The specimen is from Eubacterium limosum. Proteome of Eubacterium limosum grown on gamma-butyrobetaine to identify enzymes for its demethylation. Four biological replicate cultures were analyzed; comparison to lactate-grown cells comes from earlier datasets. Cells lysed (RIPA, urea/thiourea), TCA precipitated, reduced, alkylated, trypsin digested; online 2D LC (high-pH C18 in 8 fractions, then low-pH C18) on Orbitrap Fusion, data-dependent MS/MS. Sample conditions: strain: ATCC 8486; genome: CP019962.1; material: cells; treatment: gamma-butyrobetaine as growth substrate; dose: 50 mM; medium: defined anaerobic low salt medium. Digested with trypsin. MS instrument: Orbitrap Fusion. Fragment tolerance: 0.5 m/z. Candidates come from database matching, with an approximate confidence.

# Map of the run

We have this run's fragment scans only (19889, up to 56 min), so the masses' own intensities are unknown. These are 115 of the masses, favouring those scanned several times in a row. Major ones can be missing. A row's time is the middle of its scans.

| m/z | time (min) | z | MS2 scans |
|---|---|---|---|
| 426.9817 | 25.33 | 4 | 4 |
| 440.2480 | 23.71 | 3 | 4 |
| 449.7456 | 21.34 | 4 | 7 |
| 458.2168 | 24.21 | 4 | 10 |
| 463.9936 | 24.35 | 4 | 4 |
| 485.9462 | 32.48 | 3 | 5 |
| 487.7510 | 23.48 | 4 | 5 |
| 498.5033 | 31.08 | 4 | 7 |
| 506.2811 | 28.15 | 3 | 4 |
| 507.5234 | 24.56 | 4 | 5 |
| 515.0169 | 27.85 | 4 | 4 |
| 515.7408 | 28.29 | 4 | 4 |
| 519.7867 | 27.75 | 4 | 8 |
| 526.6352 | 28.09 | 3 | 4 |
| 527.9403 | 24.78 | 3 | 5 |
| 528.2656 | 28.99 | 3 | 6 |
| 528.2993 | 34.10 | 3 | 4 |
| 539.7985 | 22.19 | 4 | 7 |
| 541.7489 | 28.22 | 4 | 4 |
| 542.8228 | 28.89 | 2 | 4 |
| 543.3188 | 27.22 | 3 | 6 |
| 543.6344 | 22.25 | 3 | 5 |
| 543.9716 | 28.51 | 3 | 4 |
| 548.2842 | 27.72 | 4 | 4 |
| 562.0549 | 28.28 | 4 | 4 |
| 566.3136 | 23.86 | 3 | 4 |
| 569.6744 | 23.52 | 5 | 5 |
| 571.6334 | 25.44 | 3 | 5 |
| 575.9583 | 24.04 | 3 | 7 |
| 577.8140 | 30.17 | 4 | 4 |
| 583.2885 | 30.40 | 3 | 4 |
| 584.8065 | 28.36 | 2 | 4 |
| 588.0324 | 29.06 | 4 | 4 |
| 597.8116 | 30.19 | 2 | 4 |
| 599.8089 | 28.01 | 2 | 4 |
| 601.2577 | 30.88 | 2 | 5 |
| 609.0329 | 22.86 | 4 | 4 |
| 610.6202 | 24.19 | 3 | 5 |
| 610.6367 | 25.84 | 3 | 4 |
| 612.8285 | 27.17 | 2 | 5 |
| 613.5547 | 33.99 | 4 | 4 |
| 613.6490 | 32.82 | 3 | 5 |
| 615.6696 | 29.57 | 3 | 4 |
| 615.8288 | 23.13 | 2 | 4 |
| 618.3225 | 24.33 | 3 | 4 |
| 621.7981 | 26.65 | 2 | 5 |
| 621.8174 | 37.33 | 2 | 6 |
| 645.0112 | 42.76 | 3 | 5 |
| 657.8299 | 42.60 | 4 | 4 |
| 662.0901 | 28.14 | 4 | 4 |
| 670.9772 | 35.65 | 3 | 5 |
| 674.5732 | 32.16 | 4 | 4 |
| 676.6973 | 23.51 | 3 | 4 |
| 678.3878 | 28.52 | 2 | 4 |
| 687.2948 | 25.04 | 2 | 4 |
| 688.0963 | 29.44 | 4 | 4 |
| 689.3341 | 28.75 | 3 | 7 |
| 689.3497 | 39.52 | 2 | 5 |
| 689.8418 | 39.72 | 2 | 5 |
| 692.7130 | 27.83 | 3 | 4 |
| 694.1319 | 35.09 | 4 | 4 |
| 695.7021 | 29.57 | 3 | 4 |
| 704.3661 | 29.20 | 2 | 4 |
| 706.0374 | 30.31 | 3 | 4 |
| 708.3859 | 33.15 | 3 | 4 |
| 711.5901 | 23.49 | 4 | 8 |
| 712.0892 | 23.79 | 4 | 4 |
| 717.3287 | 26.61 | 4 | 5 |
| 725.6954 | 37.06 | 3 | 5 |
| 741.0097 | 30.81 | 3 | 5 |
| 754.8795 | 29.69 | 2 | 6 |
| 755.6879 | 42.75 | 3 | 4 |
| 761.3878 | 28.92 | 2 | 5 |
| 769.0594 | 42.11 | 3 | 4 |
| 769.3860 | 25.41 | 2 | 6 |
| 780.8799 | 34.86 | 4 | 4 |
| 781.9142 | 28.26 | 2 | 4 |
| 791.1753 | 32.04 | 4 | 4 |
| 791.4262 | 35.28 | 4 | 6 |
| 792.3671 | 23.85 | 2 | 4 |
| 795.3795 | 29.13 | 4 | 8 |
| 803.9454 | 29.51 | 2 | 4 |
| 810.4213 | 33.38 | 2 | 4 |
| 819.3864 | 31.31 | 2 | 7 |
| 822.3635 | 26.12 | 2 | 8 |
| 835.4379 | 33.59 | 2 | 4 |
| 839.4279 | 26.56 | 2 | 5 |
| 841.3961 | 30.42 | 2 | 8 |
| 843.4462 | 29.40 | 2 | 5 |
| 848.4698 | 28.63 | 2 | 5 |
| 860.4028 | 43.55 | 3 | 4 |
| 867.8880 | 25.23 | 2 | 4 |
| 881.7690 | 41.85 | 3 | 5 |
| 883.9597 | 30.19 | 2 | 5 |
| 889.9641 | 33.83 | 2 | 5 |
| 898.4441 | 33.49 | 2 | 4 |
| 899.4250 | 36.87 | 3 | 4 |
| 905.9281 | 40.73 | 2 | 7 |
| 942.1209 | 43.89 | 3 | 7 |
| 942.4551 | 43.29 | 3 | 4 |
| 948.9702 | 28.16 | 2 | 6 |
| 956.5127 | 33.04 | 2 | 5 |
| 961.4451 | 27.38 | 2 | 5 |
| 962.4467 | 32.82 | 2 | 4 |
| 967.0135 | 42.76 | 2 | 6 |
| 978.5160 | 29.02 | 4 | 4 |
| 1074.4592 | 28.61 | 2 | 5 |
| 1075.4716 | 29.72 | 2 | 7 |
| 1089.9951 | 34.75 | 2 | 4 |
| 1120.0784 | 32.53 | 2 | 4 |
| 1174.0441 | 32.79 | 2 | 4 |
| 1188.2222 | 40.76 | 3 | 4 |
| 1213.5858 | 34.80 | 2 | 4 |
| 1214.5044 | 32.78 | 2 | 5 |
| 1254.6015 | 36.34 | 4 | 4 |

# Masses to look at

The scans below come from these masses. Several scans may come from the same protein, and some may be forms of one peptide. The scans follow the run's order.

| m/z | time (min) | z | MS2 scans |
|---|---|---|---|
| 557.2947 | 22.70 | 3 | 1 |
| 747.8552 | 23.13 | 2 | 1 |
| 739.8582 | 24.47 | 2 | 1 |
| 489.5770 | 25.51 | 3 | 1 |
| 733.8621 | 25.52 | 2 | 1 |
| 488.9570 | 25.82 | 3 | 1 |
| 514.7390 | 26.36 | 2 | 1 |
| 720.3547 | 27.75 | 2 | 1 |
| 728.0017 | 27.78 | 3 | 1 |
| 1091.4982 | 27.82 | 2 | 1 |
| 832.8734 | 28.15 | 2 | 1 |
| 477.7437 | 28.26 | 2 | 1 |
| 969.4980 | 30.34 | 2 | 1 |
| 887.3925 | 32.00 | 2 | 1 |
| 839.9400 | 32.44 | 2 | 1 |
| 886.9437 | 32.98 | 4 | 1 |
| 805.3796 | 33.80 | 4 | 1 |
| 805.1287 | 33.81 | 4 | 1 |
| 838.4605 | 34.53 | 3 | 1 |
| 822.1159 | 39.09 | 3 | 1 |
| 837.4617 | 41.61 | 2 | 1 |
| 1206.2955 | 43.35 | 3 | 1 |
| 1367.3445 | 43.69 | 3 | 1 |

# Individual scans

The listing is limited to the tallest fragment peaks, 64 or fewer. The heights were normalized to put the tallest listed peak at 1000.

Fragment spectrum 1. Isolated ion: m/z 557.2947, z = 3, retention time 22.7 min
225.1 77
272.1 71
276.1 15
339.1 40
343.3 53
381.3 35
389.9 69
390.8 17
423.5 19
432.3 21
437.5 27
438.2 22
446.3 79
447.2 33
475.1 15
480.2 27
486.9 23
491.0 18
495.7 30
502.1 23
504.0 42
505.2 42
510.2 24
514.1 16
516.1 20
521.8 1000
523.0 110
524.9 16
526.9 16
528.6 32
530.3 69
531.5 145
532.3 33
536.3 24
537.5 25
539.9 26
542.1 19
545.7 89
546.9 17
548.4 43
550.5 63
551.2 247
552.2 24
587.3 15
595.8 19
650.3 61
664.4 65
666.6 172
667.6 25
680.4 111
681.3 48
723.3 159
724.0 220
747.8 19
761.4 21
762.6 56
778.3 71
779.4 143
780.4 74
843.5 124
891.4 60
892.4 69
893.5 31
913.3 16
Match: SHNPDVQIVEAHPVK
Chance of being right: 99%
Source protein: cysteine synthase (cysM, A0AAC9W502)
Labelled peaks: 343.3 y3 +PVK, 480.2 y4 +H, 680.4 y6 +EA, 779.4 y7 +V, 892.4 y8 +I, 666.6 y12^2, 723.3 y13^2 +N, 225.1 b2 +SH, 339.1 b3 +N, 551.2 b5 +PD, 650.3 b6 +V, 778.3 b7 +Q, 891.4 b8 +I, 495.7 b9^2 +V, 664.4 b12^2 +EAH, 552.2 b5 M+1, 681.3 y6 M+1, 780.4 y7 M+1, 893.5 y8 M+1

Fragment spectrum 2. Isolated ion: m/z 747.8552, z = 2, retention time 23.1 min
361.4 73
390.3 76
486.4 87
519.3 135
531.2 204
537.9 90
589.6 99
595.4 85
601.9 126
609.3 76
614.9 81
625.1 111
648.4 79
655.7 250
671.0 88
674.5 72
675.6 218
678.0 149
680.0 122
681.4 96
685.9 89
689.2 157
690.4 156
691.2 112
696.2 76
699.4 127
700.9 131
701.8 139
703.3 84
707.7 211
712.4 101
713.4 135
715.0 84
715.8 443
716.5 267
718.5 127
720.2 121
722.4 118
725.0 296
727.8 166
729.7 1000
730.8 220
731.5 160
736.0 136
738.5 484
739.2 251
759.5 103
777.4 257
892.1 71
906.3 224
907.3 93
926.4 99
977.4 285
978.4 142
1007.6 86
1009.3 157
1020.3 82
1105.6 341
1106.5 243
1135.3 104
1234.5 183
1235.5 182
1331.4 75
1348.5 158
Match: M[+15.9949]IEQAEEEGTLTK
Chance of being right: 99%
Source protein: cysteine synthase (cysM, A0AAC9W502)
Labelled peaks: 361.4 y3 +LTK, 519.3 y5 +GT, 648.4 y6 +E, 777.4 y7 +E, 906.3 y8 +E, 977.4 y9 +A, 1105.6 y10 +Q, 1234.5 y11 +E, 674.5 y12^2 +I, 390.3 b3 +M[+15.9949]IE, 1348.5 b12, 1331.4 b12-NH3, 738.5 p-H2O^2, 907.3 y8 M+1, 978.4 y9 M+1, 1106.5 y10 M+1

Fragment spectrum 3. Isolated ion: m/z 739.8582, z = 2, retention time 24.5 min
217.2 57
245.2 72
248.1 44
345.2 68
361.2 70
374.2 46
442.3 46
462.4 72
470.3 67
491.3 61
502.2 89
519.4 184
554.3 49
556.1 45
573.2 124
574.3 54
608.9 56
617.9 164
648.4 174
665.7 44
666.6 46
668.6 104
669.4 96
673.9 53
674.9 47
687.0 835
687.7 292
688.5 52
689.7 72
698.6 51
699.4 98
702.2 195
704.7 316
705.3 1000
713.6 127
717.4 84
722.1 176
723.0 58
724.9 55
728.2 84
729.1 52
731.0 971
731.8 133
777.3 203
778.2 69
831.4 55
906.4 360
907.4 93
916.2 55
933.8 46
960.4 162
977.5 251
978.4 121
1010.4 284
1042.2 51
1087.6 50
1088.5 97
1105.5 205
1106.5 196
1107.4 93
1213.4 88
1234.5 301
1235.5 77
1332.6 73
Compared with scan 2, the neutral mass is about 15.99 Da lighter. The peaks in common include scan 2's y3, y5, y6, y7, y8, y9, y10 and y11. Shifted by that mass: scan 2's b3 to 374.2, b12 to 1332.6.
Match: MIEQAEEEGTLTK
Chance of being right: 99%
Source protein: cysteine synthase (cysM, A0AAC9W502)
Labelled peaks: 248.1 y2 +TK, 361.2 y3 +L, 462.4 y4 +T, 519.4 y5 +G, 648.4 y6 +E, 777.3 y7 +E, 906.4 y8 +E, 977.5 y9 +A, 1105.5 y10 +Q, 1234.5 y11 +E, 617.9 y11^2, 245.2 b2 +MI, 374.2 b3 +E, 502.2 b4 +Q, 573.2 b5 +A, 702.2 b6 +E, 831.4 b7 +E, 960.4 b8 +E, 1332.6 b12, 1087.6 y10-H2O, 1088.5 y10-NH3, 556.1 b5-NH3, 1213.4 b11-H2O, 217.2 a2, 731.0 p-H2O^2, 574.3 b5 M+1, 778.2 y7 M+1, 907.4 y8 M+1, 978.4 y9 M+1, 1235.5 y11 M+1

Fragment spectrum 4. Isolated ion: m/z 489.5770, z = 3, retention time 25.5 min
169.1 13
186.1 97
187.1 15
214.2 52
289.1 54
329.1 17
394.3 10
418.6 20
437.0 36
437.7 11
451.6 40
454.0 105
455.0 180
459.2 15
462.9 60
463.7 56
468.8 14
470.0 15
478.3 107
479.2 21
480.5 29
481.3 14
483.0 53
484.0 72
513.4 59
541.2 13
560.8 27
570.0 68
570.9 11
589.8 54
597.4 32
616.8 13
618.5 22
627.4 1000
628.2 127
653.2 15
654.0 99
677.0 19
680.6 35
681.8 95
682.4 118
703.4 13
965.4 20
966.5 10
Match: NVDITHFVHDNR
Chance of being right: 99%
Source protein: 2-oxoacid ferredoxin oxidoreductase (B2M23_11695, A0AAC9QUZ7)
Labelled peaks: 289.1 y2 +NR, 462.9 y7^2, 513.4 y8^2 +T, 570.0 y9^2 +I, 627.4 y10^2 +D, 214.2 b2 +NV, 680.6 b6, 589.8 b10^2, 454.0 y7-H2O^2, 560.8 y9-H2O^2, 618.5 y10-H2O^2, 455.0 b8-H2O^2, 186.1 a2

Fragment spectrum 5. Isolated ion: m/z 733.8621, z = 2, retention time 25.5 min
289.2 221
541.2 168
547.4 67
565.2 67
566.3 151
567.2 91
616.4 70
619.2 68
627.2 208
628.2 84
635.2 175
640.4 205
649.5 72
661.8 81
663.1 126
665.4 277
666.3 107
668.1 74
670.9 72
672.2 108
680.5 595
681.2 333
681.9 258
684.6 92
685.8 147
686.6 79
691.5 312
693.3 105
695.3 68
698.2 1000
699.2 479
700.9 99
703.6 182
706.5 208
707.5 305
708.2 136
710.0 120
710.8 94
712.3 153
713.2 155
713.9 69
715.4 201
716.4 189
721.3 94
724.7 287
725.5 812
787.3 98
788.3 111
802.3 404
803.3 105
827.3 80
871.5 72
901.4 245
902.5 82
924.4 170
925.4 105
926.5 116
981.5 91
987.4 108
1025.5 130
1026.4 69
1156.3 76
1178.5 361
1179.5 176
Match: NVDITHFVHDNR
Chance of being right: 99%
Source protein: 2-oxoacid ferredoxin oxidoreductase (B2M23_11695, A0AAC9QUZ7)
Labelled peaks: 289.2 y2 +NR, 541.2 y4 +HD, 640.4 y5 +V, 787.3 y6 +F, 924.4 y7 +H, 1025.5 y8 +T, 680.5 b6, 827.3 b7 +F, 926.5 b8 +V, 1178.5 b10 +HD, 668.1 y11-H2O^2, 724.7 p-H2O^2, 925.4 y7 M+1, 1026.4 y8 M+1, 1179.5 b10 M+1

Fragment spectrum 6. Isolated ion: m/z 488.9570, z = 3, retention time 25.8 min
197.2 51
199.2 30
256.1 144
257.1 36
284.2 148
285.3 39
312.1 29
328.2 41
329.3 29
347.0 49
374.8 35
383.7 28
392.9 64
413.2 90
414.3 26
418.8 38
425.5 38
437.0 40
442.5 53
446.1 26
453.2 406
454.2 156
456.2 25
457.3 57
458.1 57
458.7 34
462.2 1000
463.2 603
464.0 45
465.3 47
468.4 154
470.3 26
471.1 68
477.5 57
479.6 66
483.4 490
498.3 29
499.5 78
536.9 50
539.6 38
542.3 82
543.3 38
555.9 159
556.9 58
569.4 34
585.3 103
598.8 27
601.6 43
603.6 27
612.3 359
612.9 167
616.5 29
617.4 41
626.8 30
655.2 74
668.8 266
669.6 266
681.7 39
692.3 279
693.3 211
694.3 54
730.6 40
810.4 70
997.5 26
Match: KLILGGVEIEHTR
Chance of being right: 99%
Source protein: 2-C-methyl-D-erythritol 2,4-cyclodiphosphate synthase (ispF, A0AAC9QT73)
Labelled peaks: 413.2 y3 +HTR, 542.3 y4 +E, 655.2 y5 +I, 997.5 y9, 555.9 y10^2 +L, 612.3 y11^2 +I, 668.8 y12^2 +L, 468.4 b4, 810.4 b8, 462.2 b9^2 +I, 453.2 b9-H2O^2, 414.3 y3 M+1, 543.3 y4 M+1

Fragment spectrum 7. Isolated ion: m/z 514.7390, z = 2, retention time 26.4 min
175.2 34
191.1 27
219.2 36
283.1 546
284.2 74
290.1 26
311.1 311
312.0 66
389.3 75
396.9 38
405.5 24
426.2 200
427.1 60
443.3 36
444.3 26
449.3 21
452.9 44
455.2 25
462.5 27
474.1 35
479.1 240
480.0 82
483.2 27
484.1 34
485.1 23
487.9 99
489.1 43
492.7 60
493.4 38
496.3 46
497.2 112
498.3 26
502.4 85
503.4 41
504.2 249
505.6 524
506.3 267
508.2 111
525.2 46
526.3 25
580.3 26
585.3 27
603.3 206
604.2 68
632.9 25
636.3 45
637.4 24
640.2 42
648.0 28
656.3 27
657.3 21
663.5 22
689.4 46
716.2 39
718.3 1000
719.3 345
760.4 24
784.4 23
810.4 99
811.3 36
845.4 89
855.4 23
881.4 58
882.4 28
Match: FYDVDVDR
Chance of being right: 99%
Source protein: UPF0182 protein B2M23_04895 (B2M23_04895, A0AAC9W2D0)
Labelled peaks: 175.2 y1 +R, 290.1 y2 +D, 389.3 y3 +V, 504.2 y4 +D, 603.3 y5 +V, 718.3 y6 +D, 881.4 y7 +Y, 311.1 b2 +FY, 426.2 b3 +D, 525.2 b4 +V, 640.2 b5 +D, 585.3 y5-H2O, 508.2 b4-NH3, 283.1 a2, 497.2 a4, 505.6 p-H2O^2, 427.1 b3 M+1, 604.2 y5 M+1, 719.3 y6 M+1, 882.4 y7 M+1

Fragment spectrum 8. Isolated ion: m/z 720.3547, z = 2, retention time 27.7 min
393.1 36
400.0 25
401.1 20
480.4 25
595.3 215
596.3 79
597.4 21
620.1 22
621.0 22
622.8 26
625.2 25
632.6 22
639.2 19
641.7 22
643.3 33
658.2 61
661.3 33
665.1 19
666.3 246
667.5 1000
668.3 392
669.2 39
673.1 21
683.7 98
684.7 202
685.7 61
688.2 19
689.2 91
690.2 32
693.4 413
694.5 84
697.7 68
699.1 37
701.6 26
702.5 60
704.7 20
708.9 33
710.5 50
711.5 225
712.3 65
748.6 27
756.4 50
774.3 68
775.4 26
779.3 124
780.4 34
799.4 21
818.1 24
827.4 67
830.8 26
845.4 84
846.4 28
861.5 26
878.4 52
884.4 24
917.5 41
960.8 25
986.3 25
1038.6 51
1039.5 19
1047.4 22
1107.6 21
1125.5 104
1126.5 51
Match: ASGVSC[+57.0215]VIAN[+0.9840]SFAR
Chance of being right: 99%
Source protein: 3-isopropylmalate dehydratase small subunit (leuD, A0AAC9QXT5)
Labelled peaks: 393.1 y3 +FAR, 595.3 y5 +N[+0.9840]S, 666.3 y6 +A, 779.3 y7 +I, 878.4 y8 +V, 1125.5 y10 +SC[+57.0215], 684.7 y13^2 +SGV, 661.3 b7, 774.3 b8 +I, 845.4 b9 +A, 1047.4 b11 +N[+0.9840]S, 1107.6 y10-H2O, 643.3 b7-H2O, 756.4 b8-H2O, 827.4 b9-H2O, 711.5 p-H2O^2, 596.3 y5 M+1, 775.4 b8 M+1, 780.4 y7 M+1, 846.4 b9 M+1, 1126.5 y10 M+1

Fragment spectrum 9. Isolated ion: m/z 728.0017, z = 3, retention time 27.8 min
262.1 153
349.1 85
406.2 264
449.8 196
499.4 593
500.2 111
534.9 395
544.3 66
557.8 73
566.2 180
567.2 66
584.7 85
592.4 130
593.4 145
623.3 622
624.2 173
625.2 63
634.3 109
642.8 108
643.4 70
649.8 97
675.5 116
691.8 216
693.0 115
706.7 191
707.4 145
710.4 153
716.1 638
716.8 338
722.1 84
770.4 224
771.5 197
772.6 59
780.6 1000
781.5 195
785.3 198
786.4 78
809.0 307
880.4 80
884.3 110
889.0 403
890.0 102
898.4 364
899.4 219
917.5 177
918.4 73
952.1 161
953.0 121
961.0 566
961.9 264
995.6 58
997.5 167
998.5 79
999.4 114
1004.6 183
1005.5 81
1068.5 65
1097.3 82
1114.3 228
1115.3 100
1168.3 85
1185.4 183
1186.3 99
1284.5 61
Match: RVEDGDIIVADDNFGC[+57.0215]GSSR
Chance of being right: 99%
Source protein: 3-isopropylmalate dehydratase small subunit (leuD, A0AAC9QXT5)
Labelled peaks: 262.1 y2 +SR, 349.1 y3 +S, 406.2 y4 +G, 566.2 y5 +C[+57.0215], 623.3 y6 +G, 770.4 y7 +F, 884.3 y8 +N, 999.4 y9 +D, 1114.3 y10 +D, 557.8 y10^2, 1185.4 y11 +A, 593.4 y11^2, 1284.5 y12 +V, 642.8 y12^2, 785.3 b7, 898.4 b8 +I, 449.8 b8^2, 997.5 b9 +V, 499.4 b9^2, 1068.5 b10 +A, 534.9 b10^2, 592.4 b11^2 +D, 649.8 b12^2 +D, 706.7 b13^2 +N, 780.6 b14^2 +F, 809.0 b15^2 +G, 889.0 b16^2 +C[+57.0215], 917.5 b17^2 +G, 961.0 b18^2 +S, 1097.3 y10-NH3, 952.1 b18-H2O^2, 995.6 b19-H2O^2, 1004.6 b19^2 or y19-H2O^2, 722.1 p-H2O^3, 567.2 y5 M+1, 624.2 y6 M+1, 786.4 b7 M+1, 998.5 b9 M+1, 1115.3 y10 M+1, 1186.3 y11 M+1

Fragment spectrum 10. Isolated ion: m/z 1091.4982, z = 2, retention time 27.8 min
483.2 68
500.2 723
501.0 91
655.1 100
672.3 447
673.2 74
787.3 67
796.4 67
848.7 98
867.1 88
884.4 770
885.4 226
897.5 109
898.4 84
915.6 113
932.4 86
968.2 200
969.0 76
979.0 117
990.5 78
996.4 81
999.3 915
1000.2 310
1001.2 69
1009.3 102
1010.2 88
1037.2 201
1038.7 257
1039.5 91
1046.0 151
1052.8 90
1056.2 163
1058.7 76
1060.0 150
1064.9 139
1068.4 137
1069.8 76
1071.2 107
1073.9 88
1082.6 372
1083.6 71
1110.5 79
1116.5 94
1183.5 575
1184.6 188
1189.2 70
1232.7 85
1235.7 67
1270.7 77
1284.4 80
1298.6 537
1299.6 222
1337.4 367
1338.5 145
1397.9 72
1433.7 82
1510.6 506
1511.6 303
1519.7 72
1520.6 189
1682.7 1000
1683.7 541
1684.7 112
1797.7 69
The same neutral mass as scan 9, in a different charge state and at about the same time. Shared peaks include that scan's b8, y8, y9 and y12.
Match: RVEDGDIIVADDNFGC[+57.0215]GSSR
Chance of being right: 90%
Source protein: 3-isopropylmalate dehydratase small subunit (leuD, A0AAC9QXT5)
Labelled peaks: 884.4 y8, 999.3 y9 +D, 1284.4 y12 +VAD, 1510.6 y14 +II, 1682.7 y16 +GD, 1797.7 y17 +D, 500.2 b4, 672.3 b6 +GD, 898.4 b8 +II, 1183.5 b11 +VAD, 1298.6 b12 +D, 483.2 b4-NH3, 655.1 b6-NH3, 1270.7 a12, 1082.6 p-H2O^2, 673.2 b6 M+1, 885.4 y8 M+1, 1000.2 y9 M+1, 1184.6 b11 M+1, 1299.6 b12 M+1, 1511.6 y14 M+1, 1683.7 y16 M+1

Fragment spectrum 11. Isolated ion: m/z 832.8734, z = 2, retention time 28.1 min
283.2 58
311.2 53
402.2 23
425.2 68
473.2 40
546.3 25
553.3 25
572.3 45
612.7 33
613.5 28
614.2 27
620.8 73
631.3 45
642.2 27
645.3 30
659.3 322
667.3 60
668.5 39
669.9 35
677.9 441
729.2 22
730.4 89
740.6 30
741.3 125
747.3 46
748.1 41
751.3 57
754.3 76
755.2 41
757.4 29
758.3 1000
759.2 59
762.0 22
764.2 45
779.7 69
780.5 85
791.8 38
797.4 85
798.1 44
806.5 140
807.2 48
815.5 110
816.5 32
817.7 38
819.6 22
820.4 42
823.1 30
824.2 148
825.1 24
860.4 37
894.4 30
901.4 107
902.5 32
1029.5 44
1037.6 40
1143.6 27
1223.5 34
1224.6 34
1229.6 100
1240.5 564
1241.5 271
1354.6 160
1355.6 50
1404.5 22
Match: YFNPNQFSNEYNK
Chance of being right: 99%
Source protein: cysteine synthase (cysM, A0AAC9W502)
Labelled peaks: 553.3 y4, 667.3 y5 +N, 754.3 y6 +S, 901.4 y7 +F, 1029.5 y8 +Q, 1143.6 y9 +N, 572.3 y9^2, 1240.5 y10 +P, 620.8 y10^2, 1354.6 y11 +N, 677.9 y11^2, 751.3 y12^2 +F, 311.2 b2 +YF, 425.2 b3 +N, 764.2 b6 +PNQ, 1404.5 b11, 747.3 b6-NH3, 894.4 b7-NH3, 1224.6 b10-NH3, 283.2 a2, 755.2 y6 M+1, 902.5 y7 M+1, 1355.6 y11 M+1

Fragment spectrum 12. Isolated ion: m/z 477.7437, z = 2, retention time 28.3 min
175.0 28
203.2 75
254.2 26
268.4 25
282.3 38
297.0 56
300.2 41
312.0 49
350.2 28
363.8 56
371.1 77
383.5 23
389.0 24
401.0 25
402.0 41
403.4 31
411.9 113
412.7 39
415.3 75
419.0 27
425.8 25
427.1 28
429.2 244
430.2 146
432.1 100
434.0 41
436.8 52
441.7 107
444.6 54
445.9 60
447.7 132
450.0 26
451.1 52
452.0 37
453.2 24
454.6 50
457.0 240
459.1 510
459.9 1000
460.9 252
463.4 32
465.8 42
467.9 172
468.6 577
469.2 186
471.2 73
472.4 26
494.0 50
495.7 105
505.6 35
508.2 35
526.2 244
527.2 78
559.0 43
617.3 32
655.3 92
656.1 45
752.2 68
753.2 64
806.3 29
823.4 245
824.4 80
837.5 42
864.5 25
Match: EVAPEPEAL
Chance of being right: 98%
Source protein: CPBP family intramembrane metalloprotease (B2M23_04995, A0AAC9QSN1)
Labelled peaks: 203.2 y2 +AL, 429.2 y4 +PE, 655.3 y6 +PE, 300.2 b3 +EVA, 526.2 b5 +PE, 752.2 b7 +PE, 823.4 b8 +A, 508.2 b5-H2O, 468.6 p-H2O^2, 527.2 b5 M+1, 656.1 y6 M+1, 824.4 b8 M+1

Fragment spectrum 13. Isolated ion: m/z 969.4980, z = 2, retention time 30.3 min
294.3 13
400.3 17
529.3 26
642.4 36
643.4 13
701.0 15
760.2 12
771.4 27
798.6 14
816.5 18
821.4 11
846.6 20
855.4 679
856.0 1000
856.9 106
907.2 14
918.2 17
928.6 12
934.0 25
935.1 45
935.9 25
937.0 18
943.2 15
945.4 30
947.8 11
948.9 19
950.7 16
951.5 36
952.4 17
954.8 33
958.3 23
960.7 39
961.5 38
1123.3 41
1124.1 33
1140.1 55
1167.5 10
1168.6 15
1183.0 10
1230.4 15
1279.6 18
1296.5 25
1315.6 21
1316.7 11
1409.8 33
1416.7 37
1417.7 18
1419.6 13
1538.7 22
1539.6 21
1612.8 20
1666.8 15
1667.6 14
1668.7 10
Match: DIPPVTDTQSLEIEQPR
Chance of being right: 99%
Source protein: UPF0182 protein B2M23_04895 (B2M23_04895, A0AAC9W2D0)
Labelled peaks: 529.3 y4, 642.4 y5 +I, 771.4 y6 +E, 1315.6 y11, 1416.7 y12 +T, 1612.8 y14 +PV, 855.4 y15^2 +P, 1296.5 b12, 1409.8 b13 +I, 1538.7 b14 +E, 846.6 y15-H2O^2, 960.7 p-H2O^2, 643.4 y5 M+1, 1316.7 y11 M+1, 1417.7 y12 M+1, 1539.6 b14 M+1

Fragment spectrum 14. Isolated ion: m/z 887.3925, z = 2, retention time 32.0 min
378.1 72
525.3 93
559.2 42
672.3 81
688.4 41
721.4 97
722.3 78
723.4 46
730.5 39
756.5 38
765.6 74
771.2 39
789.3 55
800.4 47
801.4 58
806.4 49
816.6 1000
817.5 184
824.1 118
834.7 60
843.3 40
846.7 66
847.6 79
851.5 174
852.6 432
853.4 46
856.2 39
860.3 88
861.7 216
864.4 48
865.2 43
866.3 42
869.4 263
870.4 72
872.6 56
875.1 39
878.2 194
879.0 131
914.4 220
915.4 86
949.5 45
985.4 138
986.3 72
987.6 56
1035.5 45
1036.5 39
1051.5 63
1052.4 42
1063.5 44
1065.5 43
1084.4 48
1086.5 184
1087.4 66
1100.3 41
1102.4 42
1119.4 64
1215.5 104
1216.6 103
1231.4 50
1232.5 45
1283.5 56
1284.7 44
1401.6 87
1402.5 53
Match: EDQWETANQFFGSSK
Chance of being right: 99%
Source protein: UPF0182 protein B2M23_04895 (B2M23_04895, A0AAC9W2D0)
Labelled peaks: 378.1 y4, 525.3 y5 +F, 672.3 y6 +F, 800.4 y7 +Q, 914.4 y8 +N, 985.4 y9 +A, 1086.5 y10 +T, 1215.5 y11 +E, 1401.6 y12 +W, 559.2 b4, 688.4 b5 +E, 789.3 b6 +T, 860.3 b7 +A, 1102.4 b9 +NQ, 771.2 b6-H2O, 843.3 b7-NH3, 1084.4 b9-H2O, 1231.4 b10-H2O, 878.2 p-H2O^2, 915.4 y8 M+1, 986.3 y9 M+1, 1087.4 y10 M+1, 1402.5 y12 M+1

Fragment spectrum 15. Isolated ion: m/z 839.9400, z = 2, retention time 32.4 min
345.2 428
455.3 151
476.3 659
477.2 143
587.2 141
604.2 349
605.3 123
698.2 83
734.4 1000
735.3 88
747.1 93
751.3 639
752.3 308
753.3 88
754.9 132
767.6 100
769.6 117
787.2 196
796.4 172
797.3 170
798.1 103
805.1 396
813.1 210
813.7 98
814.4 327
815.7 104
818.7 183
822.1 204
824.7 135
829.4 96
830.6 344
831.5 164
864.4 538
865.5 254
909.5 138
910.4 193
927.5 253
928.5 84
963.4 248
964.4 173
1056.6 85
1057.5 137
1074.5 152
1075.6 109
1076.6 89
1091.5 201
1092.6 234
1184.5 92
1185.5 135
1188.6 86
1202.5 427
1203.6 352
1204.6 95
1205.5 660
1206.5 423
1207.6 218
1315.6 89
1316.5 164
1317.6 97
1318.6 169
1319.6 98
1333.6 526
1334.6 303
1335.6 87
Match: GSGSAINQVLFQMPTK picked at isotope +1
Chance of being right: 90%
Source protein: FAD/NAD(P)-binding oxidoreductase (B2M23_01860, A0AAC9QRF2)
Labelled peaks: 345.2 y3 +PTK, 476.3 y4 +M, 604.2 y5 +Q, 751.3 y6 +F, 864.4 y7 +L, 963.4 y8 +V, 1091.5 y9 +Q, 1205.5 y10 +N, 1318.6 y11 +I, 767.6 y14^2 +GSA, 587.2 b7, 814.4 b9 +QV, 927.5 b10 +L, 1074.5 b11 +F, 1202.5 b12 +Q, 1333.6 b13 +M, 1188.6 y10-NH3, 698.2 b8-NH3, 796.4 b9-H2O, 909.5 b10-H2O, 910.4 b10-NH3, 1056.6 b11-H2O, 1057.5 b11-NH3, 1184.5 b12-H2O, 1185.5 b12-NH3, 1315.6 b13-H2O, 1316.5 b13-NH3, 830.6 p-H2O^2, 477.2 y4 M+1, 605.3 y5 M+1, 752.3 y6 M+1, 865.5 y7 M+1, 928.5 b10 M+1, 964.4 y8 M+1, 1075.6 b11 M+1, 1203.6 b12 M+1, 1206.5 y10 M+1, 1317.6 b13-NH3 M+1, 1319.6 y11 M+1, 1334.6 b13 M+1

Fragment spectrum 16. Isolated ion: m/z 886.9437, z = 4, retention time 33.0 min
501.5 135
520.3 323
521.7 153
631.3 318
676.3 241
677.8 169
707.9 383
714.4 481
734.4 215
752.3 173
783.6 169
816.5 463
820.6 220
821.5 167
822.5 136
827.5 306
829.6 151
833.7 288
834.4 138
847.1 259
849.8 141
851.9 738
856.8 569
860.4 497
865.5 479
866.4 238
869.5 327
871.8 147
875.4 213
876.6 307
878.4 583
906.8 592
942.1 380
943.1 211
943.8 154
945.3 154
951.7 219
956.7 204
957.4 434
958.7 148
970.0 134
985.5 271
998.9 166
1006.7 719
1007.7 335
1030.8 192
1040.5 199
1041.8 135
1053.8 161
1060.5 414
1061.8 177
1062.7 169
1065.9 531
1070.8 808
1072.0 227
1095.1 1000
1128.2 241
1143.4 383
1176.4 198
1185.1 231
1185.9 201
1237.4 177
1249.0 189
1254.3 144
Match: DFSPTQSITAQDIQENEATISNIPINDQKPTK picked at isotope +1
Chance of being right: 90%
Source protein: UPF0182 protein B2M23_04895 (B2M23_04895, A0AAC9W2D0)
Labelled peaks: 1040.5 y9, 734.4 y13^2, 820.6 y15^2 +AT, 942.1 y17^2 +NE, 1006.7 y18^2 +E, 1070.8 y19^2 +Q, 714.4 y19^3, 1185.1 y21^2 +DI, 1249.0 y22^2 +Q, 856.8 y23^3 +A, 1065.9 y29^3, 676.3 b6

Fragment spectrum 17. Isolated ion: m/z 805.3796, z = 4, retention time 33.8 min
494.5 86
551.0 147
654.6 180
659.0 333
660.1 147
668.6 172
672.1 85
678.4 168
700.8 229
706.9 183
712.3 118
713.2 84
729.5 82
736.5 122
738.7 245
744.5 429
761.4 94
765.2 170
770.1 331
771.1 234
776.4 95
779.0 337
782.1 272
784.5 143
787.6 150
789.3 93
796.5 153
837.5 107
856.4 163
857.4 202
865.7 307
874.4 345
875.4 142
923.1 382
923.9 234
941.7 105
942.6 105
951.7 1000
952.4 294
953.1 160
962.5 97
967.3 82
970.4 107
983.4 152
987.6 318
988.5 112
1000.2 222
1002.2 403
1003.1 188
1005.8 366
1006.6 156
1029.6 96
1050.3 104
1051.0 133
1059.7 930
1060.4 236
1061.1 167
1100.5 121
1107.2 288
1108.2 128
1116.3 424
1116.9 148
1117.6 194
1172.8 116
Match: MANDDLTIIIDTGDGDSYGEGGNHFLHAIR picked at isotope +1
Chance of being right: 90%
Source protein: 2-oxoacid ferredoxin oxidoreductase (B2M23_11695, A0AAC9QUZ7)
Labelled peaks: 865.7 y16^2, 923.1 y17^2 +D, 951.7 y18^2 +G, 1002.2 y19^2 +T, 1059.7 y20^2 +D, 1116.3 y21^2 +I, 744.5 y21^3, 1172.8 y22^2 +I, 1005.8 y28^3, 761.4 b7, 987.6 b9 +II, 1100.5 b10 +I, 970.4 b9-NH3, 856.4 b8-H2O or y16-H2O^2, 874.4 b8 or b17^2, 988.5 b9 M+1

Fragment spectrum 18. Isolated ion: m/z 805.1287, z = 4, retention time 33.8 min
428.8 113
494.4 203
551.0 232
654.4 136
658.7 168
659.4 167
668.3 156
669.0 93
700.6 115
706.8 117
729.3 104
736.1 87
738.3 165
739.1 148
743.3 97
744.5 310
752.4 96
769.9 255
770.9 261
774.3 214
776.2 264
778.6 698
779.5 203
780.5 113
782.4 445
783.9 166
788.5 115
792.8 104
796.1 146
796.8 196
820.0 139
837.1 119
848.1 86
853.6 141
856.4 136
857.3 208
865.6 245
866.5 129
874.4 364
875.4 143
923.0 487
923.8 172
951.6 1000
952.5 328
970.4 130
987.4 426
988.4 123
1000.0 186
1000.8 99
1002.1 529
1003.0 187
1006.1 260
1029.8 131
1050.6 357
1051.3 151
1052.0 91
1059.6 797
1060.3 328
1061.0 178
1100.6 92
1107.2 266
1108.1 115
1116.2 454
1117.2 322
Match: MANDDLTIIIDTGDGDSYGEGGNHFLHAIR
Chance of being right: 99%
Source protein: 2-oxoacid ferredoxin oxidoreductase (B2M23_11695, A0AAC9QUZ7)
Labelled peaks: 837.1 y15^2, 923.0 y17^2 +DG, 951.6 y18^2 +G, 1002.1 y19^2 +T, 1059.6 y20^2 +D, 1116.2 y21^2 +I, 744.5 y21^3, 782.4 y22^3 +I, 987.4 b9, 1100.6 b10 +I, 743.3 b7-H2O, 970.4 b9-NH3, 856.4 b8-H2O or y16-H2O^2, 865.6 y16^2 or b17-H2O^2, 874.4 b8 or b17^2, 988.4 b9 M+1

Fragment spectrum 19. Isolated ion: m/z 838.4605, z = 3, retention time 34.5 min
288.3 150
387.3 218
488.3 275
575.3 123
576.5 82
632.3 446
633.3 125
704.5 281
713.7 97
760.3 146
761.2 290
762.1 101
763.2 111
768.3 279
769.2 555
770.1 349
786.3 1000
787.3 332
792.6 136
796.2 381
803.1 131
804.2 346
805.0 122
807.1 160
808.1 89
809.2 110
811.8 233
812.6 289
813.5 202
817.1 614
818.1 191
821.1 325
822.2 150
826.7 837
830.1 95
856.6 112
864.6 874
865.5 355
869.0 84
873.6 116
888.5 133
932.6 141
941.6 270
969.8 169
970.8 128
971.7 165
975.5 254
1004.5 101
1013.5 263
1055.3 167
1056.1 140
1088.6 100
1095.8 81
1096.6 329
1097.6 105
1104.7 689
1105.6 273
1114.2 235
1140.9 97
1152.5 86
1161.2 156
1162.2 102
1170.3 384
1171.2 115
Match: IDQNTTISPQLTLLSQQGSTVLR
Chance of being right: 99%
Source protein: UPF0182 protein B2M23_04895 (B2M23_04895, A0AAC9W2D0)
Labelled peaks: 288.3 y2 +LR, 387.3 y3 +V, 488.3 y4 +T, 575.3 y5 +S, 632.3 y6 +G, 760.3 y7 +Q, 888.5 y8 +Q, 975.5 y9 +S, 1088.6 y10 +L, 821.1 y15^2, 864.6 y16^2 +S, 971.7 y18^2 +TI, 786.3 b7, 873.6 b8 +S, 713.7 b13^2, 941.6 b17^2, 1170.3 b22^2, 768.3 b7-H2O, 704.5 b13-H2O^2, 932.6 b17-H2O^2, 1104.7 b21-H2O^2, 633.3 y6 M+1, 787.3 b7 M+1

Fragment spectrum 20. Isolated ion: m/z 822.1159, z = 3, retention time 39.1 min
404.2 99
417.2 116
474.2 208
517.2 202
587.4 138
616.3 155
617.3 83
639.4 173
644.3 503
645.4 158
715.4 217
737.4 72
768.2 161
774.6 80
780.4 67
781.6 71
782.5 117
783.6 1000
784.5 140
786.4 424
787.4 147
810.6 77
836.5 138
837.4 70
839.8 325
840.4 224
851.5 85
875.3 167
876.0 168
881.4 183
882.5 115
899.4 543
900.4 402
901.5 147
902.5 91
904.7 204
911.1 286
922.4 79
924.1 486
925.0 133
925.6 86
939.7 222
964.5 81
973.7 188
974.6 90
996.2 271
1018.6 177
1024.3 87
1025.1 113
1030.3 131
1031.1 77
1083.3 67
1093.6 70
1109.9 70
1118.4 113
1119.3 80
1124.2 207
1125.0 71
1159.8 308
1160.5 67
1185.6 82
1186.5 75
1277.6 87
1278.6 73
Match: SVLEDLELPNDQVLLAAGIGQAAK
Chance of being right: 90%
Source protein: 2-oxoacid ferredoxin oxidoreductase (B2M23_11695, A0AAC9QUZ7)
Labelled peaks: 417.2 y4, 474.2 y5 +G, 587.4 y6 +I, 644.3 y7 +G, 715.4 y8 +A, 904.7 y18^2, 1018.6 y20^2 +DL, 1083.3 y21^2 +E, 911.1 b17^2, 939.7 b18^2 +G, 996.2 b19^2 +I, 1124.2 b22^2 +GQA, 1159.8 b23^2 +A, 639.4 b6-H2O, 783.6 y16^2 or b14^2, 786.4 y9 or b7, 839.8 y17^2 or b15^2, 881.4 b8-H2O or y10-H2O, 899.4 b8 or y10, 645.4 y7 M+1

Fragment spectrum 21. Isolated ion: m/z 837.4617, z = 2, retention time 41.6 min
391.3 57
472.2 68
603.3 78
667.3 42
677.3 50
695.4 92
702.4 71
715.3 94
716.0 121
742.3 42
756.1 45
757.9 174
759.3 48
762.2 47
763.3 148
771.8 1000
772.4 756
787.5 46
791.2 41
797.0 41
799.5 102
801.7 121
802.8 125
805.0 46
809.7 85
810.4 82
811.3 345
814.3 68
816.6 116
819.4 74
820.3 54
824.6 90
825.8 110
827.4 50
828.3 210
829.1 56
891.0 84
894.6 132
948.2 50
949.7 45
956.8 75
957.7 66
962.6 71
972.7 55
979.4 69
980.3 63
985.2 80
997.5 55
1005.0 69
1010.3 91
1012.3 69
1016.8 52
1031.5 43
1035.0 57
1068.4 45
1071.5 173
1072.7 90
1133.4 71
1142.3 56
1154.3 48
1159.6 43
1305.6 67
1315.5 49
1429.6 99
Match: LIAAGGLVNYVN[+0.9840]ENLI
Chance of being right: 55%
Runners-up: LIAAGGLVNYVNEN[+0.9840]LI (30%)
Source protein: 3-isopropylmalate dehydratase small subunit (leuD, A0AAC9QXT5)
Labelled peaks (top candidate): 603.3 y5, 702.4 y6 +V, 979.4 y8 +NY, 1305.6 y12, 695.4 b8, 972.7 b10 +NY, 1071.5 b11 +V, 1429.6 b14 +N[+0.9840]EN, 677.3 b8-H2O, 828.3 p-H2O^2, 1072.7 b11 M+1

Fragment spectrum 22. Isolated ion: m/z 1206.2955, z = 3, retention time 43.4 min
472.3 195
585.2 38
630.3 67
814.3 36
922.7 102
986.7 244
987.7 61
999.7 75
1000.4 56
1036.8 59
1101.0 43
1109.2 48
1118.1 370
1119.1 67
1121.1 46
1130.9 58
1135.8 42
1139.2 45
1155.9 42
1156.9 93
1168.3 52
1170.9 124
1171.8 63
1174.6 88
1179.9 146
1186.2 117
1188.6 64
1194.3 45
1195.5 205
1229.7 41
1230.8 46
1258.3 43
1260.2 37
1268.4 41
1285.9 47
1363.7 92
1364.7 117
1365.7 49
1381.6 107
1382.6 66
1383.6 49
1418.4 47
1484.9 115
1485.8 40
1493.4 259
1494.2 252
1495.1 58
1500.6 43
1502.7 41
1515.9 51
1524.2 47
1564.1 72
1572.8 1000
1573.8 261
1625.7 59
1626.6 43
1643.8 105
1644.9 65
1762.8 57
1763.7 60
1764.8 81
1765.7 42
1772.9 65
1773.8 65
Match: GNLMTIPIEDAIIYVEPIYIQASAGEN[+0.9840]NLPEVK picked at isotope +1
Chance of being right: 50%
Runners-up: GNLMTIPIEDAIIYVEPIYIQASAGENN[+0.9840]LPEVK picked at isotope +1 (35%)
Source protein: UPF0182 protein B2M23_04895 (B2M23_04895, A0AAC9W2D0)
Labelled peaks (top candidate): 472.3 y4, 585.2 y5 +L, 814.3 y7 +N[+0.9840]N, 1000.4 y9 +GE, 922.7 y17^2, 986.7 y18^2 +E, 1036.8 y19^2 +V, 1118.1 y20^2 +Y, 1174.6 y21^2 +I, 630.3 b6, 1268.4 b12, 1381.6 b13 +I, 1643.8 b15 +YV, 1772.9 b16 +E, 1194.3 b21^2, 1572.8 b29^2, 1484.9 y27-H2O^2, 1363.7 b13-H2O, 1364.7 b13-NH3, 1121.1 b20-H2O^2, 1365.7 b13-NH3 M+1, 1382.6 b13 M+1, 1644.9 b15 M+1, 1773.8 b16 M+1

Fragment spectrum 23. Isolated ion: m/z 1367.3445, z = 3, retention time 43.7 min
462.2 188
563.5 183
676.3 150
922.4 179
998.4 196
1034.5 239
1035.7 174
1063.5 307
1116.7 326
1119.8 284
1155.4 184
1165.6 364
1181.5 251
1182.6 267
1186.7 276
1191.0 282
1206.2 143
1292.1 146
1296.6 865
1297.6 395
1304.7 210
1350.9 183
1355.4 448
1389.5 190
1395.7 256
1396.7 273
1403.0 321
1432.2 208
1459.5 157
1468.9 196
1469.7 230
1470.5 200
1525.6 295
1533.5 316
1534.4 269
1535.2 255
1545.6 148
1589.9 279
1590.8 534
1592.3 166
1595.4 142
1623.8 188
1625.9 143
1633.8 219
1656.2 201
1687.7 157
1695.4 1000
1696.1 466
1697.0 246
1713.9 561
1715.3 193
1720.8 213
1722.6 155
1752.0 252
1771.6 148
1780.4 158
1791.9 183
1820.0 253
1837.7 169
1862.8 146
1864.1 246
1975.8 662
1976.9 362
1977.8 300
Match: NSINIGLPILEC[+57.0215]PEAVAAIEAGDEVEVDFDSGVITDVTK
Chance of being right: 90%
Source protein: 3-isopropylmalate dehydratase small subunit (leuD, A0AAC9QXT5)
Labelled peaks: 462.2 y4, 563.5 y5 +T, 676.3 y6 +I, 1034.5 y10, 1181.5 y11 +F, 1296.6 y12 +D, 1395.7 y13 +V, 1623.8 y15 +VE, 998.4 y19^2, 1063.5 y20^2 +E, 1119.8 y21^2 +I, 1155.4 y22^2 +A, 1191.0 y23^2 +A, 1468.9 y28^2, 1533.5 y29^2 +E, 1589.9 y30^2 +L, 1780.4 y34^2, 922.4 b9, 1720.8 b16, 1791.9 b17 +A, 1862.8 b18 +A, 1403.0 b27^2, 1820.0 b35^2, 1165.6 b23-H2O^2, 1625.9 b31-H2O^2, 1297.6 y12 M+1, 1396.7 y13 M+1

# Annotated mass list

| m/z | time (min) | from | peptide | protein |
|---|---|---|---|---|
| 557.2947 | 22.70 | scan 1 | SHNPDVQIVEAHPVK | cysM |
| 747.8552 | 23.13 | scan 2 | M[+15.9949]IEQAEEEGTLTK | cysM |
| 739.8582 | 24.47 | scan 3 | MIEQAEEEGTLTK | cysM |
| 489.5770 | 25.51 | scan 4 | NVDITHFVHDNR | 2-oxoacid ferredoxin oxidoreductase (A0AAC9QUZ7) |
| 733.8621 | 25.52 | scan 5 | NVDITHFVHDNR | 2-oxoacid ferredoxin oxidoreductase (A0AAC9QUZ7) |
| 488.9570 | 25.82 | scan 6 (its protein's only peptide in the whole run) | KLILGGVEIEHTR | ispF (rests on one peptide) |
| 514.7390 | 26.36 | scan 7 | FYDVDVDR | UPF0182 protein B2M23_04895 (A0AAC9W2D0) |
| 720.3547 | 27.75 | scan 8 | ASGVSC[+57.0215]VIAN[+0.9840]SFAR | leuD |
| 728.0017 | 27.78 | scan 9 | RVEDGDIIVADDNFGC[+57.0215]GSSR | leuD |
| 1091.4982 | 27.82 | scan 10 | RVEDGDIIVADDNFGC[+57.0215]GSSR | leuD |
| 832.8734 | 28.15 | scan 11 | YFNPNQFSNEYNK | cysM |
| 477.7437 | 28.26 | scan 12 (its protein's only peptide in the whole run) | EVAPEPEAL | CPBP family intramembrane metalloprotease (A0AAC9QSN1) (rests on one peptide) |
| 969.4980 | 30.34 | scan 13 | DIPPVTDTQSLEIEQPR | UPF0182 protein B2M23_04895 (A0AAC9W2D0) |
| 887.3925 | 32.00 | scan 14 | EDQWETANQFFGSSK | UPF0182 protein B2M23_04895 (A0AAC9W2D0) |
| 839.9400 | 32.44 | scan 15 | GSGSAINQVLFQMPTK picked at isotope +1 | FAD/NAD(P)-binding oxidoreductase (A0AAC9QRF2) |
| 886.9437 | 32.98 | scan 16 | DFSPTQSITAQDIQENEATISNIPINDQKPTK picked at isotope +1 | UPF0182 protein B2M23_04895 (A0AAC9W2D0) |
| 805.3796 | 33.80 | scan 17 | MANDDLTIIIDTGDGDSYGEGGNHFLHAIR picked at isotope +1 | 2-oxoacid ferredoxin oxidoreductase (A0AAC9QUZ7) |
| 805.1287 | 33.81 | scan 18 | MANDDLTIIIDTGDGDSYGEGGNHFLHAIR | 2-oxoacid ferredoxin oxidoreductase (A0AAC9QUZ7) |
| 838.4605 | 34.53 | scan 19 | IDQNTTISPQLTLLSQQGSTVLR | UPF0182 protein B2M23_04895 (A0AAC9W2D0) |
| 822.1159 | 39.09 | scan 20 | SVLEDLELPNDQVLLAAGIGQAAK | 2-oxoacid ferredoxin oxidoreductase (A0AAC9QUZ7) |
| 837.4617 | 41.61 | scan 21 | LIAAGGLVNYVN[+0.9840]ENLI (site uncertain) | leuD |
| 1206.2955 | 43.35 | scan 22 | GNLMTIPIEDAIIYVEPIYIQASAGEN[+0.9840]NLPEVK picked at isotope +1 (uncertain) | UPF0182 protein B2M23_04895 (A0AAC9W2D0) |
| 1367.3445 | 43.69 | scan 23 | NSINIGLPILEC[+57.0215]PEAVAAIEAGDEVEVDFDSGVITDVTK | leuD |

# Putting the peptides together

- Scans 1, 2, 3 and 11: 3 peptides of cysteine synthase (cysM, A0AAC9W502). These scans cover residues 49-61, 138-150 and 191-205 of its 297 residues.
- Scans 4, 5, 17, 18 and 20: 3 peptides of 2-oxoacid ferredoxin oxidoreductase (B2M23_11695, A0AAC9QUZ7). These scans cover residues 26-49, 75-104 and 106-117 of its 281 residues.
- Scans 7, 13, 14, 16, 19 and 22: 6 peptides of UPF0182 protein B2M23_04895 (B2M23_04895, A0AAC9W2D0). These scans cover residues 340-371, 386-393, 455-471, 681-695 and 767-822 of its 924 residues.
- Scans 8, 9, 10, 21 and 23: 4 peptides of 3-isopropylmalate dehydratase small subunit (leuD, A0AAC9QXT5). These scans cover residues 48-67, 76-89, 94-132 and 148-163 of its 163 residues.